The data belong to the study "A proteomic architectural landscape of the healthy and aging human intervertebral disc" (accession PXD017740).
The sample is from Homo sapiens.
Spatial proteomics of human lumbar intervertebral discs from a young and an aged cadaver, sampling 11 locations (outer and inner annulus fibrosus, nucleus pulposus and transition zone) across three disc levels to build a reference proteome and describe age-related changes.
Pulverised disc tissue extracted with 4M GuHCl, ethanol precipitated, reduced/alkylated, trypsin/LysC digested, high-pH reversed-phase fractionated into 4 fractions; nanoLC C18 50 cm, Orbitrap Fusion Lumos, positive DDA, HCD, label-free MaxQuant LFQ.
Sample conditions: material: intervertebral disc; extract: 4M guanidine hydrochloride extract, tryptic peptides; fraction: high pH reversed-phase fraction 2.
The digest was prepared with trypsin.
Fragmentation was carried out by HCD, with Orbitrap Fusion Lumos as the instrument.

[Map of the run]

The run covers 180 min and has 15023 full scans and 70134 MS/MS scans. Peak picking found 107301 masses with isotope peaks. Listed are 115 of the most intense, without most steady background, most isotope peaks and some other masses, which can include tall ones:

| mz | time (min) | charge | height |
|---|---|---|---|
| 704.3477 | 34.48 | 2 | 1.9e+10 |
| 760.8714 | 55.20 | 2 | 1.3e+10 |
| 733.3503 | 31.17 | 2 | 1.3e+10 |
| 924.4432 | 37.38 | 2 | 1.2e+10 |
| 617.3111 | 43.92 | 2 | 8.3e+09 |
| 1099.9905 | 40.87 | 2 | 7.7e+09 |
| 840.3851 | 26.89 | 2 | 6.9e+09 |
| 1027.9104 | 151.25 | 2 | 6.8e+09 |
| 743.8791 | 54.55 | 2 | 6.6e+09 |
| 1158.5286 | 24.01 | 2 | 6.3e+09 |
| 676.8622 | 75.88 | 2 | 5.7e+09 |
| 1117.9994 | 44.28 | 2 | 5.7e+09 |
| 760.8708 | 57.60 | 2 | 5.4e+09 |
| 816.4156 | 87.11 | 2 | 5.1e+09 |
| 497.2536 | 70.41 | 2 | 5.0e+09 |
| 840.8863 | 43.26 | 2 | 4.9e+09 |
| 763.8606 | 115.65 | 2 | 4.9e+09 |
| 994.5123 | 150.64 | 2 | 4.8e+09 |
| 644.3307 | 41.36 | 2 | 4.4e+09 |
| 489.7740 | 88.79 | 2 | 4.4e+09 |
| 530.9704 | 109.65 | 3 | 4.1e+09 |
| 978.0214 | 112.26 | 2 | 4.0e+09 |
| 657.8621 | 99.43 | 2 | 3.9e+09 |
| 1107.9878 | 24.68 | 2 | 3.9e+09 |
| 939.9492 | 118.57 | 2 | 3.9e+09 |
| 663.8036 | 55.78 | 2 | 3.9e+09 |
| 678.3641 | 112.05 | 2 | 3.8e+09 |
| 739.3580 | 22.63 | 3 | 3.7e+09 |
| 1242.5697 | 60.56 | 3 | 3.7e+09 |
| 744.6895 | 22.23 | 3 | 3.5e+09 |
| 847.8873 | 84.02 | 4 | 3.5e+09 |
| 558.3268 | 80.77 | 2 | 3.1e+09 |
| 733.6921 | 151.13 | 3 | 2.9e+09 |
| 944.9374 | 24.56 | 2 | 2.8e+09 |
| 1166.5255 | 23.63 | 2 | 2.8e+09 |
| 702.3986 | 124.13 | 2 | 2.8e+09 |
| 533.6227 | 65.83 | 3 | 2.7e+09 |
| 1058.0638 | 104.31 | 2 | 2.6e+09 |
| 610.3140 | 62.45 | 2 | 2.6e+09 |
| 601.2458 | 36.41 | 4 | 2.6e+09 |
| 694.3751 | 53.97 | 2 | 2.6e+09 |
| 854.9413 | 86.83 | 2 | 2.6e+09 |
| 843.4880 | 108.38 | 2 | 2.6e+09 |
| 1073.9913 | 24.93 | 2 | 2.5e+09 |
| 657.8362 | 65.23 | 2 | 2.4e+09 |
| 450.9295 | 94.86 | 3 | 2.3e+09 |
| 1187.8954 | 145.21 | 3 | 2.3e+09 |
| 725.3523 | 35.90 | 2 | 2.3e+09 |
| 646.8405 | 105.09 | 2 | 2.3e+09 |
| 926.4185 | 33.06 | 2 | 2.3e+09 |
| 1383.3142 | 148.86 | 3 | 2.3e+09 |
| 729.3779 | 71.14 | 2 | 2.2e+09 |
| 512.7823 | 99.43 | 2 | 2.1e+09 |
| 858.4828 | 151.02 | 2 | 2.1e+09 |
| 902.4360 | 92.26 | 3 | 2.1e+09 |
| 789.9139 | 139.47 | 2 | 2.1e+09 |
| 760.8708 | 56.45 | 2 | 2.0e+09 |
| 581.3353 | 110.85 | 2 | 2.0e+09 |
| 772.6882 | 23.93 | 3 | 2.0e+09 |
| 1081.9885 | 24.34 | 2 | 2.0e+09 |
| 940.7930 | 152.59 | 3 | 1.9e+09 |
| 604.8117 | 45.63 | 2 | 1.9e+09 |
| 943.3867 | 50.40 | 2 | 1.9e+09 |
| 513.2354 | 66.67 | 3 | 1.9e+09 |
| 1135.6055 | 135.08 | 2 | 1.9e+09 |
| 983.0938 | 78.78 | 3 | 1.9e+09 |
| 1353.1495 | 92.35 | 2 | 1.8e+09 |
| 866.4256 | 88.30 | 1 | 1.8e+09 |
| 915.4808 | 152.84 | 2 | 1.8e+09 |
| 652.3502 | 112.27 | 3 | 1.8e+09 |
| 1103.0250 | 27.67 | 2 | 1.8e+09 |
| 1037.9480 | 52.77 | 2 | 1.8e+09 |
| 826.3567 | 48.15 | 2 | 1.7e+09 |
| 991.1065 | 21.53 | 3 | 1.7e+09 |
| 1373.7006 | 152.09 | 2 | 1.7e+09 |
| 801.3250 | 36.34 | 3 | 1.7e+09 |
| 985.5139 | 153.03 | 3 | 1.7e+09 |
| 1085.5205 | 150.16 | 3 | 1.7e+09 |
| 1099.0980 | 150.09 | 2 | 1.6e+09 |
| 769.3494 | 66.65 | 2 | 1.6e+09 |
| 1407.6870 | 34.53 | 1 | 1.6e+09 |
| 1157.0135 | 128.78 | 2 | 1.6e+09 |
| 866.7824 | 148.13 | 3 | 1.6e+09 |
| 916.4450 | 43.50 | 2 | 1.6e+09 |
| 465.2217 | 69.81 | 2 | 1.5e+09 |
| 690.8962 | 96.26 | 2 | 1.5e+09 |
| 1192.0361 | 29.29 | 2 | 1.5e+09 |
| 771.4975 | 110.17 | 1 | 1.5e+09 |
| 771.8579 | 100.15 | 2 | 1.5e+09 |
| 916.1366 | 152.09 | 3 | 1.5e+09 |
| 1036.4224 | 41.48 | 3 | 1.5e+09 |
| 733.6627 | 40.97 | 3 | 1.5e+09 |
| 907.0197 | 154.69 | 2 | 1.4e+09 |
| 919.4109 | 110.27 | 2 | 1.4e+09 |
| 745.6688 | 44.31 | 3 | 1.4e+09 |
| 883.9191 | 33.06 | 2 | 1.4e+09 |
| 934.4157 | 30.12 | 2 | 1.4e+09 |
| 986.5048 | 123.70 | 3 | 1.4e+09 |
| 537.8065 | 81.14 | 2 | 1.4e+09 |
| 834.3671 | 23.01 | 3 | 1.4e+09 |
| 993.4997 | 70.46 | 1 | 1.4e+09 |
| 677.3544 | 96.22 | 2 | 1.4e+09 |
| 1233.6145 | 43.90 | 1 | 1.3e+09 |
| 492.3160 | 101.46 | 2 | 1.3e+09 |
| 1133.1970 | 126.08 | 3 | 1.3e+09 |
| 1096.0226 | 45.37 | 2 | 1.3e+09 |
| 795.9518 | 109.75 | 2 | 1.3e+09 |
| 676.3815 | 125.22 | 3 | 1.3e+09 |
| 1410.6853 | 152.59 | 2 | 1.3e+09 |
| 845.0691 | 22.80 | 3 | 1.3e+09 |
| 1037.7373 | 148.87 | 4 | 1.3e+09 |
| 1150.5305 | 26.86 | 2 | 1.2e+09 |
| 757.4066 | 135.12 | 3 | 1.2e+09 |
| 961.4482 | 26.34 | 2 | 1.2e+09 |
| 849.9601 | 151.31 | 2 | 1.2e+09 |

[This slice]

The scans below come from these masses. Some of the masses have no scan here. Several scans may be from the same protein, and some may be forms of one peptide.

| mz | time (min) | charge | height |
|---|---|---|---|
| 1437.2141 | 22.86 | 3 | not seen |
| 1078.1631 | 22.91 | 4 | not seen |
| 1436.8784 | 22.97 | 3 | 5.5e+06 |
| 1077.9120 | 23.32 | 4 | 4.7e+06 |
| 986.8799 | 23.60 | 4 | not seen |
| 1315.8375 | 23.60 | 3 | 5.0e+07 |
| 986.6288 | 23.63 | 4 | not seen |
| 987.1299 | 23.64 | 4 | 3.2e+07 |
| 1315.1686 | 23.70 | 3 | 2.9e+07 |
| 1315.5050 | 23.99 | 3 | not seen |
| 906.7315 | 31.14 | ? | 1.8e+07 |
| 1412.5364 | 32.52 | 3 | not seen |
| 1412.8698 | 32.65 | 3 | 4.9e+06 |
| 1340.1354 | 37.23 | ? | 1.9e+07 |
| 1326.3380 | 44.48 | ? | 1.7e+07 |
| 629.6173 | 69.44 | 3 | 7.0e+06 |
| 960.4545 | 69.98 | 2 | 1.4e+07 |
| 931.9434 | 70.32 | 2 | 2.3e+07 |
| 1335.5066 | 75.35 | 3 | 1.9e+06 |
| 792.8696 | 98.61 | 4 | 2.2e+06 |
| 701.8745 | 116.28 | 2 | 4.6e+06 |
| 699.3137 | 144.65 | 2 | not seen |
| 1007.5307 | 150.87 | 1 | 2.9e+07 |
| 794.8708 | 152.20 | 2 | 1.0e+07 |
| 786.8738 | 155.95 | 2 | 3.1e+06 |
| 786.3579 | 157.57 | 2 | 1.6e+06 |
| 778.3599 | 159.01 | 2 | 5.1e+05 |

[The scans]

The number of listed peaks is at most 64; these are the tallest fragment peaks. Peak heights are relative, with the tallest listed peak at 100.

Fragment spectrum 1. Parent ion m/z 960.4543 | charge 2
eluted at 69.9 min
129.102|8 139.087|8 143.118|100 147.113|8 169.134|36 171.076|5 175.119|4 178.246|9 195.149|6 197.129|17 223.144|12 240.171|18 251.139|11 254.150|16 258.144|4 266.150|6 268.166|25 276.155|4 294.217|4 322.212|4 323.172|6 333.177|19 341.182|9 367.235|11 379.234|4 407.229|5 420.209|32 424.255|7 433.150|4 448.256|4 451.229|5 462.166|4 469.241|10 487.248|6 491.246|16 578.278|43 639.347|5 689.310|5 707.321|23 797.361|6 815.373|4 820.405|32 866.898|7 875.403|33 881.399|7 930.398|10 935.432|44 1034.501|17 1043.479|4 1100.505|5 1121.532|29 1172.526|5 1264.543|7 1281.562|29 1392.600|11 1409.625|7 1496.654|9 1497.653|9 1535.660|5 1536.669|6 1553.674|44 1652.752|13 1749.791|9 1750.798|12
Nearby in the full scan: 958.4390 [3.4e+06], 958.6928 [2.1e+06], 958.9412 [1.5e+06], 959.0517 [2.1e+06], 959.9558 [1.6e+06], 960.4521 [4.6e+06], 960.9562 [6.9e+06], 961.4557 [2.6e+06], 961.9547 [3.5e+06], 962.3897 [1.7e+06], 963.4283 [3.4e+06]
Proposed peptides: {"(cam)-LPVGSQC(cam)SVDLESASGEK": 0.60}
Protein: Tenascin (TNC, P24821), if the peptide is right
Fragment ions: 129.10 (y1-H2O+); 143.12 (a1+); 147.11 (y1+); 169.13 (int PV-CO); 197.13 (int PV); 240.17 (a2+); 254.15 (int PVG); 258.14 (y2-H2O+); 268.17 (b2+); 276.16 (y2+); 333.18 (y3+); 341.18 (int PVGS); 367.24 (b3+); 420.21 (y4+); 424.26 (b4+); 433.15 (int GSQC(cam)); 462.17 (int C(cam)SVD); 469.24 (int PVGSQ); 491.25 (y5+); 578.28 (y6+); 639.35 (b6+); 689.31 (y7-H2O+); 707.32 (y7+); 820.41 (y8+); 875.40 (y17++); 935.43 (y9+); 1034.50 (y10+); 1100.51 (b10+); 1121.53 (y11+); 1264.54 (y12-NH3+); 1281.56 (y12+); 1392.60 (y13-NH3+); 1409.63 (y13+); 1496.65 (y14+); 1497.65 (y14+ iso1); 1535.66 (y15-H2O+); 1536.67 (y15-H2O+ iso1); 1553.67 (y15+); 1652.75 (y16+); 1749.79 (y17+); 1750.80 (y17+ iso1)

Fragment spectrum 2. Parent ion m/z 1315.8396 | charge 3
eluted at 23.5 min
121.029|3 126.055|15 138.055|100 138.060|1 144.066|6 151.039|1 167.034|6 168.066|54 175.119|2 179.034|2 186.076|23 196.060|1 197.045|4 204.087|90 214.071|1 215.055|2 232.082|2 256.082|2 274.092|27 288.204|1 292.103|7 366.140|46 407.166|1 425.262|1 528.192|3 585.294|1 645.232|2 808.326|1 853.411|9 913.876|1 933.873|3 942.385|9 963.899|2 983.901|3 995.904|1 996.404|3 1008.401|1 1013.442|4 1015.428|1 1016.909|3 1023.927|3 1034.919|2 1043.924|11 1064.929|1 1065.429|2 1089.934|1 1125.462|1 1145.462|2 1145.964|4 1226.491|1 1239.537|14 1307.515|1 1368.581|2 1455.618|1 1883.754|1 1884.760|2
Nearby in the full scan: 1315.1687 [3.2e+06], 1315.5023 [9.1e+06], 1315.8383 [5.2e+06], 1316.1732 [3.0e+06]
Proposed peptides: {"GPNC(cam)SEPEC(cam)PGNC(cam)HLR plus an N-glycan near 2061 Da; its composition is open, taking the precursor as the M+1 isotope peak": 0.90}
Protein: Tenascin (TNC, P24821)
Fragment ions: 138.06 (oxonium HexNAc fragment); 144.07 (oxonium HexNAc fragment); 168.07 (oxonium HexNAc-2H2O); 175.12 (y1+); 186.08 (oxonium HexNAc-H2O); 204.09 (oxonium HexNAc); 288.20 (y2+); 366.14 (oxonium HexHexNAc); 425.26 (y3+); 528.19 (oxonium Hex2HexNAc); 585.29 (y4+); 645.23 (b6+); 808.33 (y13++); 853.41 (y7+); 913.88 (y15++); 942.39 (Y0++); 1013.44 (y8+); 1043.92 (Y1++); 1125.46 (y9-NH3+); 1145.46 (Y2++); 1145.96 (Y2++ iso1); 1226.49 (Y3++); 1239.54 (y10+); 1307.52 (Y4++); 1368.58 (y11+); 1455.62 (y12+); 1883.75 (Y0+); 1884.76 (Y0+ iso1)

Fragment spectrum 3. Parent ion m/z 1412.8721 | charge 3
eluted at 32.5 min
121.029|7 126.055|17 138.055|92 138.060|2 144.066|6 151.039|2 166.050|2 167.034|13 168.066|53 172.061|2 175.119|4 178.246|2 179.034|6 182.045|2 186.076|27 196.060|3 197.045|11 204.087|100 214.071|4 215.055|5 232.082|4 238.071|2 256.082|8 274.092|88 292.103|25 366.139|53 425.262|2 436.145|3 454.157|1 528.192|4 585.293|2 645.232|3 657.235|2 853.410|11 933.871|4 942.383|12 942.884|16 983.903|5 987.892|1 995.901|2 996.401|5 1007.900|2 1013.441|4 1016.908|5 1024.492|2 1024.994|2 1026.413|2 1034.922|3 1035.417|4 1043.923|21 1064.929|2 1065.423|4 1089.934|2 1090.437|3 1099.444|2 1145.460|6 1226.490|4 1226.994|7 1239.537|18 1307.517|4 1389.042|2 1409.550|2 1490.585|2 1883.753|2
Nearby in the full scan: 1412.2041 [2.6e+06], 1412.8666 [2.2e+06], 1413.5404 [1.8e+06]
Proposed peptides: {"GPNC(cam)SEPEC(cam)PGNC(cam)HLR plus an N-glycan near 2353 Da; its composition is open": 0.90}
Protein: Tenascin (TNC, P24821)
Fragment ions: 138.06 (oxonium HexNAc fragment); 144.07 (oxonium HexNAc fragment); 168.07 (oxonium HexNAc-2H2O); 175.12 (y1+); 186.08 (oxonium HexNAc-H2O); 204.09 (oxonium HexNAc); 366.14 (oxonium HexHexNAc); 425.26 (y3+); 528.19 (oxonium Hex2HexNAc); 585.29 (y4+); 645.23 (b6+); 853.41 (y7+); 942.38 (Y0++); 942.88 (Y0++ iso1); 1013.44 (y8+); 1043.92 (Y1++); 1145.46 (Y2++); 1226.49 (Y3++); 1226.99 (Y3++ iso1); 1239.54 (y10+); 1307.52 (Y4++); 1883.75 (Y0+)

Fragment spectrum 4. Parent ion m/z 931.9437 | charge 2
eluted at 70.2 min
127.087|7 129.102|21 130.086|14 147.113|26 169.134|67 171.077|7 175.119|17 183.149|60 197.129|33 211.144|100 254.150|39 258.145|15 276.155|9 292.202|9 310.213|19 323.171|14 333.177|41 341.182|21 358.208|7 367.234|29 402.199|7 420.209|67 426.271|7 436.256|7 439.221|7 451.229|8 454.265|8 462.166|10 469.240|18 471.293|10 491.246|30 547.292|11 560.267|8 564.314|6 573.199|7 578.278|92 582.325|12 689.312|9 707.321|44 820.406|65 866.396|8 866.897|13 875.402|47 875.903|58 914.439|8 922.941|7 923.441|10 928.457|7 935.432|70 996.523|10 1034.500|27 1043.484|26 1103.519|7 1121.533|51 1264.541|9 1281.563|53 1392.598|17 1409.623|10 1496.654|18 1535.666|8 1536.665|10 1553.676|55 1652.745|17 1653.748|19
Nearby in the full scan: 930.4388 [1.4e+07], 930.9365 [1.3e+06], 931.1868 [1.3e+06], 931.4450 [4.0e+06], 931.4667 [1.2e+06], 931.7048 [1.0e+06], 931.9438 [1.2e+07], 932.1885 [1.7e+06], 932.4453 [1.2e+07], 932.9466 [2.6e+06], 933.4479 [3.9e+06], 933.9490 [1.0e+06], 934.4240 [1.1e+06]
Proposed peptides: {"LPVGSQC(cam)SVDLESASGEK": 0.99}
Protein: Tenascin (TNC, P24821)
Fragment ions: 129.10 (y1-H2O+); 130.09 (y1-NH3+); 147.11 (y1+); 169.13 (int PV-CO); 183.15 (a2+); 197.13 (int PV); 211.14 (b2+); 254.15 (int PVG); 258.15 (y2-H2O+); 276.16 (y2+); 292.20 (b3-H2O+); 310.21 (b3+); 333.18 (y3+); 341.18 (int PVGS); 367.23 (b4+); 402.20 (y4-H2O+); 420.21 (y4+); 426.27 (a5+); 436.26 (b5-H2O+); 454.27 (b5+); 462.17 (int C(cam)SVD); 469.24 (int PVGSQ); 491.25 (y5+); 560.27 (y6-H2O+); 564.31 (b6-H2O+); 578.28 (y6+); 582.33 (b6+); 689.31 (y7-H2O+); 707.32 (y7+); 820.41 (y8+); 866.40 (y17-H2O++); 866.90 (y17-NH3++); 875.40 (y17++); 875.90 (y17++ iso1); 922.94 (p-H2O++); 923.44 (p-H2O++ iso1); 928.46 (b9+); 935.43 (y9+); 1034.50 (y10+); 1043.48 (b10+); 1103.52 (y11-H2O+); 1121.53 (y11+); 1264.54 (y12-NH3+); 1281.56 (y12+); 1392.60 (y13-NH3+); 1409.62 (y13+); 1496.65 (y14+); 1535.67 (y15-H2O+); 1536.67 (y15-H2O+ iso1); 1553.68 (y15+); 1652.75 (y16+); 1653.75 (y16+ iso1)

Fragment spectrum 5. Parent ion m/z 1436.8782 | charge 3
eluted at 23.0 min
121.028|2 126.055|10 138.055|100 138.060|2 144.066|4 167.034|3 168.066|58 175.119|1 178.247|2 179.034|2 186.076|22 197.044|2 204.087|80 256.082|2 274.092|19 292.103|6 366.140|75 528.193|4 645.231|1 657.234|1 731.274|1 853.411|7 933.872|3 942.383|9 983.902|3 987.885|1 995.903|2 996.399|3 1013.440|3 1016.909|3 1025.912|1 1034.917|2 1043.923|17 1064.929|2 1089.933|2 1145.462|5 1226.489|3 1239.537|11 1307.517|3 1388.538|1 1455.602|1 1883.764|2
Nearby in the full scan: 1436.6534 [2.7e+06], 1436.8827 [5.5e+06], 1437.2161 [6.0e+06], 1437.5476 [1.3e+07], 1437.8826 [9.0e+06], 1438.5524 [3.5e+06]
Proposed peptides: {"GPNC(cam)SEPEC(cam)PGNC(cam)HLR plus an N-glycan near 2425 Da; its composition is open": 0.90}
Protein: Tenascin (TNC, P24821)
Fragment ions: 138.06 (oxonium HexNAc fragment); 144.07 (oxonium HexNAc fragment); 168.07 (oxonium HexNAc-2H2O); 175.12 (y1+); 186.08 (oxonium HexNAc-H2O); 204.09 (oxonium HexNAc); 274.09 (oxonium NeuAc-H2O); 292.10 (oxonium NeuAc); 366.14 (oxonium HexHexNAc); 528.19 (oxonium Hex2HexNAc); 645.23 (b6+); 657.23 (oxonium HexHexNAcNeuAc); 853.41 (y7+); 942.38 (Y0++); 1013.44 (y8+); 1043.92 (Y1++); 1145.46 (Y2++); 1226.49 (Y3++); 1239.54 (y10+); 1307.52 (Y4++); 1388.54 (Y5++); 1455.60 (y12+); 1883.76 (Y0+)

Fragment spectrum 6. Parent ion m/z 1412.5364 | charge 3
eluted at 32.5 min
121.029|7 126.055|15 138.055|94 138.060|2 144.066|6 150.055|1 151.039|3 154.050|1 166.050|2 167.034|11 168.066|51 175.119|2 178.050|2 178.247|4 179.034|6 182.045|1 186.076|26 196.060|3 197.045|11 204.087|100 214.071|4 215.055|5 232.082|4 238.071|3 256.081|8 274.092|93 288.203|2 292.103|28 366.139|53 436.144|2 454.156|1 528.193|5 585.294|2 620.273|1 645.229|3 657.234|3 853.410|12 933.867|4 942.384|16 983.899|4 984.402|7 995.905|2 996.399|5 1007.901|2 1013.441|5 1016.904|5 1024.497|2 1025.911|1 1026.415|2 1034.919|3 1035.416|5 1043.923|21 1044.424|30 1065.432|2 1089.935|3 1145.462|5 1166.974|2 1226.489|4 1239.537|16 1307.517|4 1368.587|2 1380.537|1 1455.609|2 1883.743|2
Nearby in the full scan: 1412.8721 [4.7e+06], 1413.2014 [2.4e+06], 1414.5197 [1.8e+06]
Proposed peptides: {"GPN(HexNAc4Hex5Fuc1NeuAc2)C(cam)SEPEC(cam)PGNC(cam)HLR picked at isotope +1": 0.90}
Protein: Tenascin (TNC, P24821)
Fragment ions: 138.06 (oxonium HexNAc fragment); 144.07 (oxonium HexNAc fragment); 168.07 (oxonium HexNAc-2H2O); 175.12 (y1+); 186.08 (oxonium HexNAc-H2O); 204.09 (oxonium HexNAc); 274.09 (oxonium NeuAc-H2O); 288.20 (y2+); 292.10 (oxonium NeuAc); 366.14 (oxonium HexHexNAc); 528.19 (oxonium Hex2HexNAc); 585.29 (y4+); 620.27 (y10++); 645.23 (b6+); 657.23 (oxonium HexHexNAcNeuAc); 853.41 (y7+); 942.38 (Y0++); 1013.44 (y8+); 1043.92 (Y1++); 1044.42 (Y1++ iso1); 1145.46 (Y2++); 1226.49 (Y3++); 1239.54 (y10+); 1307.52 (Y4++); 1368.59 (y11+); 1455.61 (y12+); 1883.74 (Y0+)

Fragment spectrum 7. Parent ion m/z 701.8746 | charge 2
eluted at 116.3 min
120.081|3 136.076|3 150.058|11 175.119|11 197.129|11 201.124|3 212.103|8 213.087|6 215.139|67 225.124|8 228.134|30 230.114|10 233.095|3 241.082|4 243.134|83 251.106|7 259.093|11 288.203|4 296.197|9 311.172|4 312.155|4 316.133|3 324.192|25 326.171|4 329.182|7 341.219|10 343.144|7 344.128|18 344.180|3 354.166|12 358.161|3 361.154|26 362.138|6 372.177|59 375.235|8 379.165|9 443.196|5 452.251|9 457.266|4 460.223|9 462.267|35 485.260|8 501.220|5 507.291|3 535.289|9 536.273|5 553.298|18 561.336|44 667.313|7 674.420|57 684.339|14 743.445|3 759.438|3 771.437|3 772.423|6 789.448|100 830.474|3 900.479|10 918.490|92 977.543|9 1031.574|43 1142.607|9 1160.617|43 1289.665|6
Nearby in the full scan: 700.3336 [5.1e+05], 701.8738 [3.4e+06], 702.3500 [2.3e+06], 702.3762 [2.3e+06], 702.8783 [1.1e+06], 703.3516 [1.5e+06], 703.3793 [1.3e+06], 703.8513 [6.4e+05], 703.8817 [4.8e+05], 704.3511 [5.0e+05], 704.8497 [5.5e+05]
Proposed peptides: {"LEELEN(deam)LVSSLR": 0.99}
Protein: Tenascin (TNC, P24821)
Fragment ions: 175.12 (y1+); 201.12 (int SL); 215.14 (a2+); 225.12 (b2-H2O+); 241.08 (int EE-H2O); 243.13 (b2+); 259.09 (int EE); 288.20 (y2+); 344.18 (a3+); 354.17 (b3-H2O+); 358.16 (int LEN(deam)); 372.18 (b3+); 375.24 (y3+); 457.27 (a4+); 462.27 (y4+); 485.26 (b4+); 501.22 (int EELE); 561.34 (y5+); 674.42 (y6+); 771.44 (y7-H2O+); 772.42 (y7-NH3+); 789.45 (y7+); 900.48 (y8-H2O+); 918.49 (y8+); 1031.57 (y9+); 1142.61 (y10-H2O+); 1160.62 (y10+); 1289.67 (y11+)

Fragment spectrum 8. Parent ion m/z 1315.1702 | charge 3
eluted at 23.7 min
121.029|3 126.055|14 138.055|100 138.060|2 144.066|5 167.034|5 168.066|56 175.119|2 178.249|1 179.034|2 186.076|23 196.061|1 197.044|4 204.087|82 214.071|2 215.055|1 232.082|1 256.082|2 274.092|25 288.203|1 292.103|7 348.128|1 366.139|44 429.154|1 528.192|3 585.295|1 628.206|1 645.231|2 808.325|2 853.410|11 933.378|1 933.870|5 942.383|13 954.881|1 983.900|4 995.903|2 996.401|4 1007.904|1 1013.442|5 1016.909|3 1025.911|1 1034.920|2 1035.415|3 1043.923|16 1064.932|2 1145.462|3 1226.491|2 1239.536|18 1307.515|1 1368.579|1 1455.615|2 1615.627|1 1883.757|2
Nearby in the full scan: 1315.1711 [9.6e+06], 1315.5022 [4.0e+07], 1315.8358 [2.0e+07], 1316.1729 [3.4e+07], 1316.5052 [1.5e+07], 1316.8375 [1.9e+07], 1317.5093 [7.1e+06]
Proposed peptides: {"GPNC(cam)SEPEC(cam)PGNC(cam)HLR carrying about 2060 Da of N-glycan of unsettled composition": 0.90}
Protein: Tenascin (TNC, P24821)
Fragment ions: 138.06 (oxonium HexNAc fragment); 144.07 (oxonium HexNAc fragment); 168.07 (oxonium HexNAc-2H2O); 175.12 (y1+); 186.08 (oxonium HexNAc-H2O); 204.09 (oxonium HexNAc); 274.09 (oxonium NeuAc-H2O); 288.20 (y2+); 292.10 (oxonium NeuAc); 366.14 (oxonium HexHexNAc); 429.15 (b4+); 528.19 (oxonium Hex2HexNAc); 585.30 (y4+); 628.21 (b6-NH3+); 645.23 (b6+); 808.33 (y13++); 853.41 (y7+); 942.38 (Y0++); 1013.44 (y8+); 1043.92 (Y1++); 1145.46 (Y2++); 1226.49 (Y3++); 1239.54 (y10+); 1307.52 (Y4++); 1368.58 (y11+); 1455.62 (y12+); 1883.76 (Y0+)

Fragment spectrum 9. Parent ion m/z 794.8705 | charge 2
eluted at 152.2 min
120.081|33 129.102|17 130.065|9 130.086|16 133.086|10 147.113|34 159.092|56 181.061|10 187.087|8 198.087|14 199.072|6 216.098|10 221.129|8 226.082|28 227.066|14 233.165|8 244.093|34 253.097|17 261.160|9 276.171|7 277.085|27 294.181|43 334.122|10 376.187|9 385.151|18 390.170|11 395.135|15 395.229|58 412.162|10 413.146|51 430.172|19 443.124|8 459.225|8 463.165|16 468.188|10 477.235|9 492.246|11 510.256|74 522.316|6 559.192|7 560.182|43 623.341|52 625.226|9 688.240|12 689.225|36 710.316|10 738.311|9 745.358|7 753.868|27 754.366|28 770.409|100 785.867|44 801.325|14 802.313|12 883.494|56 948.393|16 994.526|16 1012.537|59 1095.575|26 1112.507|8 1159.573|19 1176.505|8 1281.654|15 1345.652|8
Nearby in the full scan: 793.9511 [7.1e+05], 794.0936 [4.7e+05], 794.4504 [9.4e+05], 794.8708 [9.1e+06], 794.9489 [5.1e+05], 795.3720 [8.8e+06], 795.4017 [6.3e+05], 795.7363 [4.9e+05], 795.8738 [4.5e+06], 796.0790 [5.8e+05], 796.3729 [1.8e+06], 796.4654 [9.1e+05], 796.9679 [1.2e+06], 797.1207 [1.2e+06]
Proposed peptides: {"QDWM(ox)ELFIDTFK": 0.99}
Protein: Isoform 2C2A of Collagen alpha-2(VI) chain (COL6A2, P12110-2)
Fragment ions: 120.08 (imm(F)); 129.10 (y1-H2O+); 130.09 (y1-NH3+); 147.11 (y1+); 159.09 (imm(W)); 216.10 (a2+); 226.08 (b2-H2O+); 227.07 (b2-NH3+); 233.17 (int LF-CO); 244.09 (b2+); 261.16 (int LF); 276.17 (y2-H2O+); 277.09 (int M(ox)E); 294.18 (y2+); 334.12 (int WM(ox)); 376.19 (int FID); 390.17 (int M(ox)EL); 395.23 (y3+); 412.16 (b3-H2O+); 413.15 (b3-NH3+); 430.17 (b3+); 463.17 (int WM(ox)E); 477.24 (int FIDT); 492.25 (y4-H2O+); 510.26 (y4+); 559.19 (b4-H2O+); 560.18 (b4-NH3+); 623.34 (y5+); 688.24 (b5-H2O+); 689.23 (b5-NH3+); 770.41 (y6+); 785.87 (p-H2O++); 801.33 (b6-H2O+); 802.31 (b6-NH3+); 883.49 (y7+); 948.39 (b7-H2O+); 994.53 (y8-H2O+); 1012.54 (y8+); 1095.58 (y9-CH4SO+); 1159.57 (y9+); 1176.51 (b9-H2O+); 1281.65 (y10-CH4SO+); 1345.65 (y10+)

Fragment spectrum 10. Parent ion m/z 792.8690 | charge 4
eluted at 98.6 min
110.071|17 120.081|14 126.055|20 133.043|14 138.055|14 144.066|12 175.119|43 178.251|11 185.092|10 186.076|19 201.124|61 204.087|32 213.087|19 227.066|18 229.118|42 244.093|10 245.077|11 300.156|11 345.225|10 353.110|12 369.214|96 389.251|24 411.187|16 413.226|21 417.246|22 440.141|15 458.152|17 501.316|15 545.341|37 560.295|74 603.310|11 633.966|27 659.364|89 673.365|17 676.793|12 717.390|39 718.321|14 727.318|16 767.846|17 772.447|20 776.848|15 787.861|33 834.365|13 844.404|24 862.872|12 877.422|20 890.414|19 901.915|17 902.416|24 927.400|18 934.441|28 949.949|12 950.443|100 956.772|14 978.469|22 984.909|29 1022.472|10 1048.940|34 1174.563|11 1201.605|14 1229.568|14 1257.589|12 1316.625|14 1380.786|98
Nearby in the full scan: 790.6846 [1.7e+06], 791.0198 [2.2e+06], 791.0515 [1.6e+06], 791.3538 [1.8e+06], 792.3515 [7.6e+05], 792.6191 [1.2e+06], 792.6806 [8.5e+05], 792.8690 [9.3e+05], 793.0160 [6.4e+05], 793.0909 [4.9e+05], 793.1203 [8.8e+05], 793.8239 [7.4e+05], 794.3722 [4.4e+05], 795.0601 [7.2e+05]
Proposed peptides: {"DLAPPSEPSESFQEHTVDGEN(deam)QIVFTHR picked at isotope +1": 0.90}
Protein: Tenascin (TNC, P24821)
Fragment ions: 110.07 (imm(H)); 120.08 (imm(F)); 175.12 (y1+); 201.12 (a2+); 229.12 (b2+); 300.16 (b3+); 411.19 (int PPSE); 413.23 (y3+); 560.30 (y4+); 659.36 (y5+); 772.45 (y6+); 956.77 (y25+++); 1201.61 (y10+); 1229.57 (y21++); 1316.63 (y11+)

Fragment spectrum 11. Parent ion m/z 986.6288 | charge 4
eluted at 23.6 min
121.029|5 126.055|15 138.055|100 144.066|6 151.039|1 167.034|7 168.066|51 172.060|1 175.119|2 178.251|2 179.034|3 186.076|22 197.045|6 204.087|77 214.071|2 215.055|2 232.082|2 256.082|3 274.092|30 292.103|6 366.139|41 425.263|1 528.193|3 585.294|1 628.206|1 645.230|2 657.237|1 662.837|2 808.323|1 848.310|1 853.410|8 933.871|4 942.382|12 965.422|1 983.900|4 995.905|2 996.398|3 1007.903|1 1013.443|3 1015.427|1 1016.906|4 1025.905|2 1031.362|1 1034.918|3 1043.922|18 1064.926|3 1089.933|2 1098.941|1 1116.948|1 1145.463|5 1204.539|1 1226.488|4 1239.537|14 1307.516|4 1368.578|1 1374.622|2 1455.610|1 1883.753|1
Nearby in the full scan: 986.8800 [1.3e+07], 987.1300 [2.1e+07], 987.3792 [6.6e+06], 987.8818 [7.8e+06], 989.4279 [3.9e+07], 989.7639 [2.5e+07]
Proposed peptides: {"GPN(HexNAc4Hex5Fuc1NeuAc1)C(cam)SEPEC(cam)PGNC(cam)HLR": 0.90}
Protein: Tenascin (TNC, P24821)
Fragment ions: 138.06 (oxonium HexNAc fragment); 144.07 (oxonium HexNAc fragment); 168.07 (oxonium HexNAc-2H2O); 175.12 (y1+); 186.08 (oxonium HexNAc-H2O); 204.09 (oxonium HexNAc); 274.09 (oxonium NeuAc-H2O); 292.10 (oxonium NeuAc); 366.14 (oxonium HexHexNAc); 425.26 (y3+); 528.19 (oxonium Hex2HexNAc); 585.29 (y4+); 628.21 (b6-NH3+); 645.23 (b6+); 657.24 (oxonium HexHexNAcNeuAc); 808.32 (y13++); 853.41 (y7+); 942.38 (Y0++); 1013.44 (y8+); 1031.36 (b9+); 1043.92 (Y1++); 1116.95 (Y1+Fuc++); 1145.46 (Y2++); 1226.49 (Y3++); 1239.54 (y10+); 1307.52 (Y4++); 1368.58 (y11+); 1455.61 (y12+); 1883.75 (Y0+)

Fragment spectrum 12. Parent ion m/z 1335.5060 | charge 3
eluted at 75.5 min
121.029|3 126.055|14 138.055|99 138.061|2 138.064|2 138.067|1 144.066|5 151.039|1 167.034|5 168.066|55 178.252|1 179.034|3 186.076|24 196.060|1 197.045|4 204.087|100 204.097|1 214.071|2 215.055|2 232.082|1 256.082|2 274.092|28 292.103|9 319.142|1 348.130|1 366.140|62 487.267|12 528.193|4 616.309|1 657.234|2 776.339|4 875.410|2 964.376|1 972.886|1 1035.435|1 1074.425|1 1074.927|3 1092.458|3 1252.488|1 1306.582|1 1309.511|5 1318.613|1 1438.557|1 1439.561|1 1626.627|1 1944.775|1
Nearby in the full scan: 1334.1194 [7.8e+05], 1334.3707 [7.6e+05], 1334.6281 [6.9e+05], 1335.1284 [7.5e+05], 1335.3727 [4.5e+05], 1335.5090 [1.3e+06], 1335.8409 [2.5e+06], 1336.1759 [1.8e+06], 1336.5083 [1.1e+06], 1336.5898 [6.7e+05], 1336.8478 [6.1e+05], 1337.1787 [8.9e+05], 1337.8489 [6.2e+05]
Proposed peptides: {"GNFSTEGC(cam)GC(cam)VC(cam)EPGWK plus an N-glycan near 2060 Da; its composition is open": 0.90}
Protein: Tenascin (TNC, P24821)
Fragment ions: 138.06 (oxonium HexNAc fragment); 144.07 (oxonium HexNAc fragment); 168.07 (oxonium HexNAc-2H2O); 186.08 (oxonium HexNAc-H2O); 204.09 (oxonium HexNAc); 274.09 (oxonium NeuAc-H2O); 292.10 (oxonium NeuAc); 319.14 (b3+); 366.14 (oxonium HexHexNAc); 487.27 (y4+); 528.19 (oxonium Hex2HexNAc); 616.31 (y5+); 657.23 (oxonium HexHexNAcNeuAc); 776.34 (y6+); 875.41 (y7+); 972.89 (Y0++); 1035.44 (y8+); 1074.43 (Y1++); 1074.93 (Y1++ iso1); 1092.46 (y9+); 1252.49 (y10+); 1309.51 (y11+); 1438.56 (y12+); 1439.56 (y12+ iso1); 1626.63 (y14+); 1944.78 (Y0+)

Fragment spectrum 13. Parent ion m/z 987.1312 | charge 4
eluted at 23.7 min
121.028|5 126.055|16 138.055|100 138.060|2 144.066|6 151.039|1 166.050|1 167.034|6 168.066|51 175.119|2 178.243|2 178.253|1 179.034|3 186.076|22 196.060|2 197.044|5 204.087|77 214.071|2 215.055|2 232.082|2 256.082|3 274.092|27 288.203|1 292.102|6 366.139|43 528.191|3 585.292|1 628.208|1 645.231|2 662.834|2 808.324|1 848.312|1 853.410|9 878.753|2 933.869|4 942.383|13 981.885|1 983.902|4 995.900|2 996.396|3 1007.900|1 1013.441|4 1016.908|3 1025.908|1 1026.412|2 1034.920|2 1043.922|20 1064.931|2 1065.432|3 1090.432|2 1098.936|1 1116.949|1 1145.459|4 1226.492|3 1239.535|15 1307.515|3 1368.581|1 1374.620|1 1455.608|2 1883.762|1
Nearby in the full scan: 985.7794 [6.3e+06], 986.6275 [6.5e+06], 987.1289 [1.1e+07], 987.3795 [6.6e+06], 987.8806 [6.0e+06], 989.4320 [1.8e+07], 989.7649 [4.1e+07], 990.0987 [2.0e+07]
Proposed peptides: {"GPN(HexNAc4Hex5Fuc1NeuAc1)C(cam)SEPEC(cam)PGNC(cam)HLR picked at isotope +2": 0.90}
Protein: Tenascin (TNC, P24821)
Fragment ions: 138.06 (oxonium HexNAc fragment); 144.07 (oxonium HexNAc fragment); 168.07 (oxonium HexNAc-2H2O); 175.12 (y1+); 186.08 (oxonium HexNAc-H2O); 204.09 (oxonium HexNAc); 274.09 (oxonium NeuAc-H2O); 288.20 (y2+); 292.10 (oxonium NeuAc); 366.14 (oxonium HexHexNAc); 528.19 (oxonium Hex2HexNAc); 585.29 (y4+); 628.21 (b6-NH3+); 645.23 (b6+); 808.32 (y13++); 853.41 (y7+); 942.38 (Y0++); 1013.44 (y8+); 1043.92 (Y1++); 1116.95 (Y1+Fuc++); 1145.46 (Y2++); 1226.49 (Y3++); 1239.54 (y10+); 1307.52 (Y4++); 1368.58 (y11+); 1455.61 (y12+); 1883.76 (Y0+)

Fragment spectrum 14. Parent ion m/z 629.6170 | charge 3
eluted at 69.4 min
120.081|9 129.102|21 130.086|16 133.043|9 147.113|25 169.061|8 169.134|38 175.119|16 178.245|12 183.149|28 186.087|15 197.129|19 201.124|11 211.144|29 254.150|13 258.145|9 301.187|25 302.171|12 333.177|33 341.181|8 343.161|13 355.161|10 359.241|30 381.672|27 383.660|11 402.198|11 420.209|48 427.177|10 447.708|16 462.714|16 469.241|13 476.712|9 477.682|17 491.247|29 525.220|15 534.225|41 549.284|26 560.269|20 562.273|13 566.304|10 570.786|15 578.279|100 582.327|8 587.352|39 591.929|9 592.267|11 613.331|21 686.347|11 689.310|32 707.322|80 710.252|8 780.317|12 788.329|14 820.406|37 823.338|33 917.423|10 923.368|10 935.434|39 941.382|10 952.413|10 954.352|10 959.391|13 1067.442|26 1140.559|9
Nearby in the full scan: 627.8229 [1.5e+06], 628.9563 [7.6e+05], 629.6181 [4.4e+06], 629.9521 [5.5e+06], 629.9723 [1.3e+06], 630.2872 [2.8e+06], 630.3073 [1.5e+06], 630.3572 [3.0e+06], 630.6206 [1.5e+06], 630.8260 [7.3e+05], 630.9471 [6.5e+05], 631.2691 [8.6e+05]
Compared with scan 4, the neutral mass is about 23.96 Da heavier. Shared peaks include that scan's b6+, y1+, y3+, y4+, y5+, y6+, y7+ and y8+. Shifted by that mass: scan 4's b10+ to 1067.44, y9+ to 959.39.
Proposed peptides: {"LPVGSQC(cam)SVDLESASGEK, carrying an aluminium ion in place of three protons (+23.958 Da) at an undetermined site": 0.90}
Protein: Tenascin (TNC, P24821)
Fragment ions: 129.10 (y1-H2O+); 130.09 (y1-NH3+); 133.04 (imm(C(cam))); 147.11 (y1+); 169.13 (int PV-CO); 183.15 (a2+); 197.13 (int PV); 211.14 (b2+); 254.15 (int PVG); 258.15 (y2-H2O+); 333.18 (y3+); 341.18 (int PVGS); 402.20 (y4-H2O+); 420.21 (y4+); 469.24 (int PVGSQ); 491.25 (y5+); 560.27 (y6-H2O+); 578.28 (y6+); 582.33 (b6+); 689.31 (y7-H2O+); 707.32 (y7+); 780.32 (y15-H2O++); 820.41 (y8+); 941.38 (y9-H2O+); 959.39 (y9+); 1067.44 (b10+)

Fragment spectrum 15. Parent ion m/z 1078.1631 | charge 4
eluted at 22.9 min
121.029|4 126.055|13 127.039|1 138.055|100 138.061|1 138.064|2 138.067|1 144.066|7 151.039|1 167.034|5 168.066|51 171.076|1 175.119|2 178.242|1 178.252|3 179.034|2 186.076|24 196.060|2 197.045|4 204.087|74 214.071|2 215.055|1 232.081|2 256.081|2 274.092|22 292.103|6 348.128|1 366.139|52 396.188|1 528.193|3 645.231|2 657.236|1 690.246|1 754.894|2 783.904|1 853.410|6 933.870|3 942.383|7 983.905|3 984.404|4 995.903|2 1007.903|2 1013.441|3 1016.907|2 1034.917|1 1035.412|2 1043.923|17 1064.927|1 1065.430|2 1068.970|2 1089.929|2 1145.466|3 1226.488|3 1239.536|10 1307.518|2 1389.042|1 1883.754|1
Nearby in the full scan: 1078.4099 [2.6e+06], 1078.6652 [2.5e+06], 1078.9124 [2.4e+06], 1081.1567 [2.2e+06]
Proposed peptides: {"GPNC(cam)SEPEC(cam)PGNC(cam)HLR, glycosylated (about 2426 Da of glycan, composition uncertain)": 0.90}
Protein: Tenascin (TNC, P24821)
Fragment ions: 138.06 (oxonium HexNAc fragment); 144.07 (oxonium HexNAc fragment); 168.07 (oxonium HexNAc-2H2O); 175.12 (y1+); 186.08 (oxonium HexNAc-H2O); 204.09 (oxonium HexNAc); 366.14 (oxonium HexHexNAc); 528.19 (oxonium Hex2HexNAc); 645.23 (b6+); 853.41 (y7+); 942.38 (Y0++); 1013.44 (y8+); 1043.92 (Y1++); 1145.47 (Y2++); 1226.49 (Y3++); 1239.54 (y10+); 1307.52 (Y4++); 1883.75 (Y0+)

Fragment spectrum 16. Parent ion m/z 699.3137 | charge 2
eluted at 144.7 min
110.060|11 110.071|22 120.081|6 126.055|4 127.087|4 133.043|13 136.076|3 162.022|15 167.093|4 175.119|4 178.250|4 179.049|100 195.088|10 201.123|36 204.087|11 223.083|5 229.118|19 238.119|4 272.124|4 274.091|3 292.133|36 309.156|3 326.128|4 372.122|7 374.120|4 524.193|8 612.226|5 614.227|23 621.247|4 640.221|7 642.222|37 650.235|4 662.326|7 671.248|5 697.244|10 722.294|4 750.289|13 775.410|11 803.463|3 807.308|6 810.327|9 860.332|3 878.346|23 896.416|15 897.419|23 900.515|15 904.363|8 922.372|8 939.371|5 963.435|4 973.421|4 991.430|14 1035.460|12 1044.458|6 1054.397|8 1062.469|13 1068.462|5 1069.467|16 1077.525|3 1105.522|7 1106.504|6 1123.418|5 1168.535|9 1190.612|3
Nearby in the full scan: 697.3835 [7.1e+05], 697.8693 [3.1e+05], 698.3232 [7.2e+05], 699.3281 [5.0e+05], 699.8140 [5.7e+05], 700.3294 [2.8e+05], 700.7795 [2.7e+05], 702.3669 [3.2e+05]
Proposed peptides: {"DIVGDPETALALC(cam) and an aluminium ion in place of three protons (+23.958 Da), position not fixed by the fragments": 0.90}
Protein: Isoform 2C2A of Collagen alpha-2(VI) chain (COL6A2, P12110-2)
Fragment ions: 133.04 (imm(C(cam))); 179.05 (y1+); 201.12 (a2+); 229.12 (b2+); 292.13 (y2+); 524.19 (b5+); 621.25 (b6+); 722.29 (a7+); 750.29 (b7+); 904.36 (b9-H2O+); 922.37 (b9+); 1035.46 (b10+); 1106.50 (b11+)

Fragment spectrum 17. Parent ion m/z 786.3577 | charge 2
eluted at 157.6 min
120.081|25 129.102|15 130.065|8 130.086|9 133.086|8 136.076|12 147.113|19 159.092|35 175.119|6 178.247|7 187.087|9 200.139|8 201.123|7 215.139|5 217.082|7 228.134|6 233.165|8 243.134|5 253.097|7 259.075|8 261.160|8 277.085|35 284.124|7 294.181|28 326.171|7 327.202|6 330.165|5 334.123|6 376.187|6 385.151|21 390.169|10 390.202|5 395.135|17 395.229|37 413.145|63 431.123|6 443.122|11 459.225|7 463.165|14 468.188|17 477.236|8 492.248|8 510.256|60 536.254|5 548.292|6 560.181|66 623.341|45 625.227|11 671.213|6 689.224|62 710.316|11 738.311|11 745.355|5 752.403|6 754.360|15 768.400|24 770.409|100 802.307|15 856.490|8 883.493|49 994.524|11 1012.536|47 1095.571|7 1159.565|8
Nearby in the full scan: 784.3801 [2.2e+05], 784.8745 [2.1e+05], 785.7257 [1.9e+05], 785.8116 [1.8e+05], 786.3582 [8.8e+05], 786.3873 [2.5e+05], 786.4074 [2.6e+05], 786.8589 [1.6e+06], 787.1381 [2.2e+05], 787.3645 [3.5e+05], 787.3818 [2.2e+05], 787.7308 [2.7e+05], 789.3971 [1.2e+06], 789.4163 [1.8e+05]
Compared with scan 9, this peptide measures about 17.03 Da lighter. The peaks in common include scan 9's y2+, y3+, y4+, y5+, y6+, y7+, y8+ and y9+. Moved by the same mass: that scan's b3+ to 413.15.
Proposed peptides: {"(pyro)-QDWM(ox)ELFIDTFK": 0.99}
Protein: Isoform 2C2A of Collagen alpha-2(VI) chain (COL6A2, P12110-2)
Fragment ions: 120.08 (imm(F)); 129.10 (y1-H2O+); 130.09 (y1-NH3+); 147.11 (y1+); 159.09 (imm(W)); 215.14 (int EL-CO); 217.08 (int DT); 233.17 (int LF-CO); 243.13 (int EL); 259.08 (int M(ox)E-H2O); 261.16 (int LF); 277.09 (int M(ox)E); 294.18 (y2+); 330.17 (int IDT); 334.12 (int WM(ox)); 376.19 (int FID); 385.15 (a3+); 390.17 (int M(ox)EL); 390.20 (int ELF); 395.14 (b3-H2O+); 395.23 (y3+); 413.15 (b3+); 463.17 (int WM(ox)E); 477.24 (int FIDT); 492.25 (y4-H2O+); 510.26 (y4+); 560.18 (b4+); 623.34 (y5+); 625.23 (b5-CH4SO+); 671.21 (b5-H2O+); 689.22 (b5+); 738.31 (b6-CH4SO+); 752.40 (y6-H2O+); 754.36 (p-CH4SO++); 770.41 (y6+); 802.31 (b6+); 883.49 (y7+); 994.52 (y8-H2O+); 1012.54 (y8+); 1095.57 (y9-CH4SO+); 1159.57 (y9+)

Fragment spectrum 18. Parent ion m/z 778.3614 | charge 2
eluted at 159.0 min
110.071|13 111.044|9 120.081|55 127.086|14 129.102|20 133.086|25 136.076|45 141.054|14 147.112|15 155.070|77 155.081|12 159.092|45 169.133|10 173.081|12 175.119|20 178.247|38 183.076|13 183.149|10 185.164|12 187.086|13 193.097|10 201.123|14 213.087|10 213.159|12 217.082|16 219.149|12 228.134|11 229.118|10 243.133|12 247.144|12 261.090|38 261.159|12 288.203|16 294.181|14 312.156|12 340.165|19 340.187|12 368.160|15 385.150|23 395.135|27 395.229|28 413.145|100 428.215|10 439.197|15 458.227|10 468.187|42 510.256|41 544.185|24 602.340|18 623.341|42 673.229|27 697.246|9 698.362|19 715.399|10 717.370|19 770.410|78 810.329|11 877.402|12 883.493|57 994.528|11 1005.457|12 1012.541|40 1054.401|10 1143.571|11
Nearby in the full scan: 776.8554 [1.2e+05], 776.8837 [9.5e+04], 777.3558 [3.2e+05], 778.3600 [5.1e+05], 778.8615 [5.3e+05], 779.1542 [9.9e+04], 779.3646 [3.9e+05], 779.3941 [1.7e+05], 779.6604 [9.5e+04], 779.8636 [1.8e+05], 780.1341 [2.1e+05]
Relative to scan 17, the neutral mass is about 15.99 Da lighter. The peaks in common include scan 17's y1+, y2+, y3+, y4+, y5+, y6+, y7+ and y8+. Shifted by that mass: that scan's b4+ to 544.19, b5+ to 673.23, y9+ to 1143.57.
Proposed peptides: {"(pyro)-QDWMELFIDTFK": 0.99}
Protein: Isoform 2C2A of Collagen alpha-2(VI) chain (COL6A2, P12110-2)
Fragment ions: 120.08 (imm(F)); 129.10 (y1-H2O+); 147.11 (y1+); 159.09 (imm(W)); 201.12 (int ID-CO); 217.08 (int DT); 229.12 (int ID); 243.13 (int EL); 261.09 (int ME); 261.16 (int LF); 294.18 (y2+); 385.15 (a3+); 395.14 (b3-H2O+); 395.23 (y3+); 413.15 (b3+); 510.26 (y4+); 544.19 (b4+); 623.34 (y5+); 673.23 (b5+); 770.41 (y6+); 883.49 (y7+); 994.53 (y8-H2O+); 1012.54 (y8+); 1143.57 (y9+)

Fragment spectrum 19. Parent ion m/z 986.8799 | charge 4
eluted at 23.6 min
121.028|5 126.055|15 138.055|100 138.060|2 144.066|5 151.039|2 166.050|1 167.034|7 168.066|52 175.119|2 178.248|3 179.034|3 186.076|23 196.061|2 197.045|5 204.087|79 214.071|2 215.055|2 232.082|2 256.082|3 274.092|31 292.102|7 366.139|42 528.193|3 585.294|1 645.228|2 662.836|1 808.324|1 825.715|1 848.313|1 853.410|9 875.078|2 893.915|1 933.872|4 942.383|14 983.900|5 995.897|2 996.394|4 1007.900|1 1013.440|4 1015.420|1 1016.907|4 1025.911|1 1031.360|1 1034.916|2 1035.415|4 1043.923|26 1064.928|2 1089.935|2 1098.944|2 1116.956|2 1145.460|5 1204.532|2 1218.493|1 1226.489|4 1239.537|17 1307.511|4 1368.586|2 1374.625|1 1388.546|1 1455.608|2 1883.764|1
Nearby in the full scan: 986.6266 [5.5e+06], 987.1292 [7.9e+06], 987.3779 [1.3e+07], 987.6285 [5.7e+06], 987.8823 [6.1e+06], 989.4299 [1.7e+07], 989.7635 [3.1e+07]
Proposed peptides: {"GPN(HexNAc4Hex5Fuc1NeuAc1)C(cam)SEPEC(cam)PGNC(cam)HLR picked at isotope +1": 0.90}
Protein: Tenascin (TNC, P24821)
Fragment ions: 138.06 (oxonium HexNAc fragment); 144.07 (oxonium HexNAc fragment); 168.07 (oxonium HexNAc-2H2O); 175.12 (y1+); 186.08 (oxonium HexNAc-H2O); 204.09 (oxonium HexNAc); 274.09 (oxonium NeuAc-H2O); 292.10 (oxonium NeuAc); 366.14 (oxonium HexHexNAc); 528.19 (oxonium Hex2HexNAc); 585.29 (y4+); 645.23 (b6+); 808.32 (y13++); 853.41 (y7+); 942.38 (Y0++); 1013.44 (y8+); 1031.36 (b9+); 1043.92 (Y1++); 1116.96 (Y1+Fuc++); 1145.46 (Y2++); 1218.49 (Y2+Fuc++); 1226.49 (Y3++); 1239.54 (y10+); 1307.51 (Y4++); 1368.59 (y11+); 1388.55 (Y5++); 1455.61 (y12+); 1883.76 (Y0+)

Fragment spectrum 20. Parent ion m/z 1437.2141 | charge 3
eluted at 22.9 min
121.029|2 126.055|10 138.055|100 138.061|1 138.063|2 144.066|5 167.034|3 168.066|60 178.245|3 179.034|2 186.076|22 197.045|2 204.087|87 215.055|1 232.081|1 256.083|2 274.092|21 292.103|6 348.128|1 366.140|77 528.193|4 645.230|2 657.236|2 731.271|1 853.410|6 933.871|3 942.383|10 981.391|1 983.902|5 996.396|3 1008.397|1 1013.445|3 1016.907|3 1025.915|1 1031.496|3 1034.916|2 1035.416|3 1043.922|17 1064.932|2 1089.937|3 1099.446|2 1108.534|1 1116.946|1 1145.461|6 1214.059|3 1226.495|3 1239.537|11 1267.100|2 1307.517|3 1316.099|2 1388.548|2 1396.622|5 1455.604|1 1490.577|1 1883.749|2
Proposed peptides: {"GPN(HexNAc5Hex6Fuc1NeuAc1)C(cam)SEPEC(cam)PGNC(cam)HLR picked at isotope +1": 0.90}
Protein: Tenascin (TNC, P24821)
Fragment ions: 138.06 (oxonium HexNAc fragment); 144.07 (oxonium HexNAc fragment); 168.07 (oxonium HexNAc-2H2O); 186.08 (oxonium HexNAc-H2O); 204.09 (oxonium HexNAc); 274.09 (oxonium NeuAc-H2O); 292.10 (oxonium NeuAc); 366.14 (oxonium HexHexNAc); 528.19 (oxonium Hex2HexNAc); 645.23 (b6+); 657.24 (oxonium HexHexNAcNeuAc); 853.41 (y7+); 942.38 (Y0++); 1013.45 (y8+); 1043.92 (Y1++); 1116.95 (Y1+Fuc++); 1145.46 (Y2++); 1226.50 (Y3++); 1239.54 (y10+); 1307.52 (Y4++); 1388.55 (Y5++); 1455.60 (y12+); 1883.75 (Y0+)

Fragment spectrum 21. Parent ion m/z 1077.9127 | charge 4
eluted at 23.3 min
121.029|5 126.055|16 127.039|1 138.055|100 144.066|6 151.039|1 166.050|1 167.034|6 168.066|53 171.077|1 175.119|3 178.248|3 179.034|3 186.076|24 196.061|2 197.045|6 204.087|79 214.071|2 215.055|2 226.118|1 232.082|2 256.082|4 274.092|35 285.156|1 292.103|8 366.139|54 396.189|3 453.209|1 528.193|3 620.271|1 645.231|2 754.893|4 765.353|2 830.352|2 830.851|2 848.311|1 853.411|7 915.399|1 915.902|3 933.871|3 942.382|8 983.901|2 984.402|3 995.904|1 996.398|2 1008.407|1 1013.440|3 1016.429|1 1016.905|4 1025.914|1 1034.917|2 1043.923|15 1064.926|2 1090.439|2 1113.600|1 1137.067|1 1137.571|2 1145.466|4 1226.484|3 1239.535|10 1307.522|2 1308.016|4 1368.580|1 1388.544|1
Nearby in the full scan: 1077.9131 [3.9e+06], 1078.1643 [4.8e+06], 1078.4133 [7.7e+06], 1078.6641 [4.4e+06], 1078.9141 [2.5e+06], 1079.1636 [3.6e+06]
Proposed peptides: {"GPNC(cam)SEPEC(cam)PGNC(cam)HLR plus an N-glycan near 2425 Da; its composition is open": 0.90}
Protein: Tenascin (TNC, P24821)
Fragment ions: 138.06 (oxonium HexNAc fragment); 144.07 (oxonium HexNAc fragment); 168.07 (oxonium HexNAc-2H2O); 175.12 (y1+); 186.08 (oxonium HexNAc-H2O); 204.09 (oxonium HexNAc); 274.09 (oxonium NeuAc-H2O); 292.10 (oxonium NeuAc); 366.14 (oxonium HexHexNAc); 528.19 (oxonium Hex2HexNAc); 620.27 (y10++); 645.23 (b6+); 853.41 (y7+); 942.38 (Y0++); 1013.44 (y8+); 1043.92 (Y1++); 1145.47 (Y2++); 1226.48 (Y3++); 1239.54 (y10+); 1307.52 (Y4++); 1308.02 (Y4++ iso1); 1368.58 (y11+); 1388.54 (Y5++)

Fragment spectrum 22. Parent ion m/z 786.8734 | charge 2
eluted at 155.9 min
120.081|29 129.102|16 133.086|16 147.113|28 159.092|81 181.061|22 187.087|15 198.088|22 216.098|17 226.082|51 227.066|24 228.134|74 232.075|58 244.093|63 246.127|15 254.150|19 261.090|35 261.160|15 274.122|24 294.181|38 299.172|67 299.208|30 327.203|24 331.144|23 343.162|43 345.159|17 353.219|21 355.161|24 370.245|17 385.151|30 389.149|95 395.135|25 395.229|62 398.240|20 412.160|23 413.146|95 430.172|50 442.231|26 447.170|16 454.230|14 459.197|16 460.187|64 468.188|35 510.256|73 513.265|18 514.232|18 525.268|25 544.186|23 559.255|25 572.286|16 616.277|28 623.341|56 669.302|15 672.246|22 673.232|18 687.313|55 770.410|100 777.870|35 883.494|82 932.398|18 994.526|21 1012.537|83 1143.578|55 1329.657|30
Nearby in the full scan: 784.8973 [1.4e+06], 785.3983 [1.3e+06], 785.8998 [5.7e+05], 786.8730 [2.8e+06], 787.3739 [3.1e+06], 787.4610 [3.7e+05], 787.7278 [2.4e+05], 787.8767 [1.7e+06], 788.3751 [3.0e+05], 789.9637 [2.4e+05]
Against scan 9, this peptide measures about 15.99 Da lighter. Recurring here: scan 9's y1+, y2+, y3+, y4+, y5+, y6+, y7+ and y8+. Shifted by that mass: scan 9's y9+ to 1143.58, y10+ to 1329.66.
Proposed peptides: {"QDWMELFIDTFK": 0.99}
Protein: Isoform 2C2A of Collagen alpha-2(VI) chain (COL6A2, P12110-2)
Fragment ions: 120.08 (imm(F)); 129.10 (y1-H2O+); 147.11 (y1+); 159.09 (imm(W)); 216.10 (a2+); 226.08 (b2-H2O+); 227.07 (b2-NH3+); 244.09 (b2+); 261.09 (int ME); 261.16 (int LF); 294.18 (y2+); 395.23 (y3+); 412.16 (b3-H2O+); 413.15 (b3-NH3+); 430.17 (b3+); 447.17 (int WME); 510.26 (y4+); 544.19 (b4-NH3+); 623.34 (y5+); 672.25 (b5-H2O+); 673.23 (b5-NH3+); 770.41 (y6+); 777.87 (p-H2O++); 883.49 (y7+); 932.40 (b7-H2O+); 994.53 (y8-H2O+); 1012.54 (y8+); 1143.58 (y9+); 1329.66 (y10+)

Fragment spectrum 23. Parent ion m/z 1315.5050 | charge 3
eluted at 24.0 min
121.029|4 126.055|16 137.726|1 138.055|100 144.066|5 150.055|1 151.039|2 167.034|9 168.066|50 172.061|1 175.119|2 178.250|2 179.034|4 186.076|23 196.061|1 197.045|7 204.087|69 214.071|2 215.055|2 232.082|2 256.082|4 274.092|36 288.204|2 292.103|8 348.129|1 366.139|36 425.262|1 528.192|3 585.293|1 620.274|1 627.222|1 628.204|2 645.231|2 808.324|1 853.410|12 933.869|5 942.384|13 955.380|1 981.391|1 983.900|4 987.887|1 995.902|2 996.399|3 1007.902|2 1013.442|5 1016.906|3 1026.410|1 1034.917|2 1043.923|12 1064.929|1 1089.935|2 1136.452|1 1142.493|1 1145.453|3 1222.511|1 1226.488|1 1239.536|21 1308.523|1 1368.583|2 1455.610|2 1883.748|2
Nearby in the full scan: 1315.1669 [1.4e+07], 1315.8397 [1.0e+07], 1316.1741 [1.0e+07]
Proposed peptides: {"GPNC(cam)SEPEC(cam)PGNC(cam)HLR carrying about 2061 Da of N-glycan of unsettled composition": 0.90}
Protein: Tenascin (TNC, P24821)
Fragment ions: 138.06 (oxonium HexNAc fragment); 144.07 (oxonium HexNAc fragment); 168.07 (oxonium HexNAc-2H2O); 175.12 (y1+); 186.08 (oxonium HexNAc-H2O); 204.09 (oxonium HexNAc); 288.20 (y2+); 366.14 (oxonium HexHexNAc); 425.26 (y3+); 528.19 (oxonium Hex2HexNAc); 585.29 (y4+); 620.27 (y10++); 627.22 (b6-H2O+); 628.20 (b6-NH3+); 645.23 (b6+); 808.32 (y13++); 853.41 (y7+); 942.38 (Y0++); 1013.44 (y8+); 1043.92 (Y1++); 1142.49 (y9+); 1145.45 (Y2++); 1222.51 (y10-NH3+); 1226.49 (Y3++); 1239.54 (y10+); 1368.58 (y11+); 1455.61 (y12+); 1883.75 (Y0+)

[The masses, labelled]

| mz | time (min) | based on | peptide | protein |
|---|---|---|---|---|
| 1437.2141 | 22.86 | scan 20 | GPN(HexNAc5Hex6Fuc1NeuAc1)C(cam)SEPEC(cam)PGNC(cam)HLR picked at isotope +1 | TNC |
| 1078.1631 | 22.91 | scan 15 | GPNC(cam)SEPEC(cam)PGNC(cam)HLR, glycosylated (about 2426 Da of glycan, composition uncertain) | TNC |
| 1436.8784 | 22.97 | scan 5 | GPNC(cam)SEPEC(cam)PGNC(cam)HLR carrying about 2425 Da of N-glycan of unsettled composition | TNC |
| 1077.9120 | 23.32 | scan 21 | GPNC(cam)SEPEC(cam)PGNC(cam)HLR with an N-glycan of about 2425 Da, composition not settled | TNC |
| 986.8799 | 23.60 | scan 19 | GPN(HexNAc4Hex5Fuc1NeuAc1)C(cam)SEPEC(cam)PGNC(cam)HLR picked at isotope +1 | TNC |
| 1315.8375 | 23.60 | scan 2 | GPNC(cam)SEPEC(cam)PGNC(cam)HLR carrying about 2061 Da of N-glycan of unsettled composition, taking the precursor as the M+1 isotope peak | TNC |
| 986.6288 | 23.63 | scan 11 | GPN(HexNAc4Hex5Fuc1NeuAc1)C(cam)SEPEC(cam)PGNC(cam)HLR | TNC |
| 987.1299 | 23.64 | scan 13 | GPN(HexNAc4Hex5Fuc1NeuAc1)C(cam)SEPEC(cam)PGNC(cam)HLR picked at isotope +2 | TNC |
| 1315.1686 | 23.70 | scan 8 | GPNC(cam)SEPEC(cam)PGNC(cam)HLR carrying about 2060 Da of N-glycan of unsettled composition | TNC |
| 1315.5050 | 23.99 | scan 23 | GPNC(cam)SEPEC(cam)PGNC(cam)HLR carrying about 2061 Da of N-glycan of unsettled composition | TNC |
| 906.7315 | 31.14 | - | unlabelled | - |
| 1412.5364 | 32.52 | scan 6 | GPN(HexNAc4Hex5Fuc1NeuAc2)C(cam)SEPEC(cam)PGNC(cam)HLR picked at isotope +1 | TNC |
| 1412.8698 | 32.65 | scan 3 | GPNC(cam)SEPEC(cam)PGNC(cam)HLR, glycosylated (about 2353 Da of glycan, composition uncertain) | TNC |
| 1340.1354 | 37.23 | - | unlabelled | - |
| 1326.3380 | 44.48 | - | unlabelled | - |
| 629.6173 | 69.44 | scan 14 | LPVGSQC(cam)SVDLESASGEK, carrying an aluminium ion in place of three protons (+23.958 Da) at an undetermined site | TNC |
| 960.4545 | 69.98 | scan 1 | (cam)-LPVGSQC(cam)SVDLESASGEK (uncertain) | TNC, if the peptide is right |
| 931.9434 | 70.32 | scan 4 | LPVGSQC(cam)SVDLESASGEK | TNC |
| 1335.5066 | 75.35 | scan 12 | GNFSTEGC(cam)GC(cam)VC(cam)EPGWK carrying about 2060 Da of N-glycan of unsettled composition | TNC |
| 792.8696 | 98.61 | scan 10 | DLAPPSEPSESFQEHTVDGEN(deam)QIVFTHR picked at isotope +1 | TNC |
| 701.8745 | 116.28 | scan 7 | LEELEN(deam)LVSSLR | TNC |
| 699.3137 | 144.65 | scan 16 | DIVGDPETALALC(cam) with an aluminium ion in place of three protons (+23.958 Da); the site is not settled | COL6A2 |
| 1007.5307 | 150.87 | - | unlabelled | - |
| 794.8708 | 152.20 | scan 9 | QDWM(ox)ELFIDTFK | COL6A2 |
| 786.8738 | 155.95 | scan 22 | QDWMELFIDTFK | COL6A2 |
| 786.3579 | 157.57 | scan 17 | (pyro)-QDWM(ox)ELFIDTFK | COL6A2 |
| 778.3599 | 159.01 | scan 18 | (pyro)-QDWMELFIDTFK | COL6A2 |

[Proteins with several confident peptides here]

- Scans 2, 3, 4, 5, 6, 7, 8, 10, 11, 12, 13, 14, 15, 19, 20, 21 and 23: 5 peptides of Tenascin (TNC, P24821). These scans cover residues 58-103, 126-137 and 165-197 of its 2201 residues. Scan 1 may belong here too.
- Scans 9, 16, 17, 18 and 22: 2 peptides of Isoform 2C2A of Collagen alpha-2(VI) chain (COL6A2, P12110-2). These scans cover residues 890-901 and 906-918 of its 918 residues.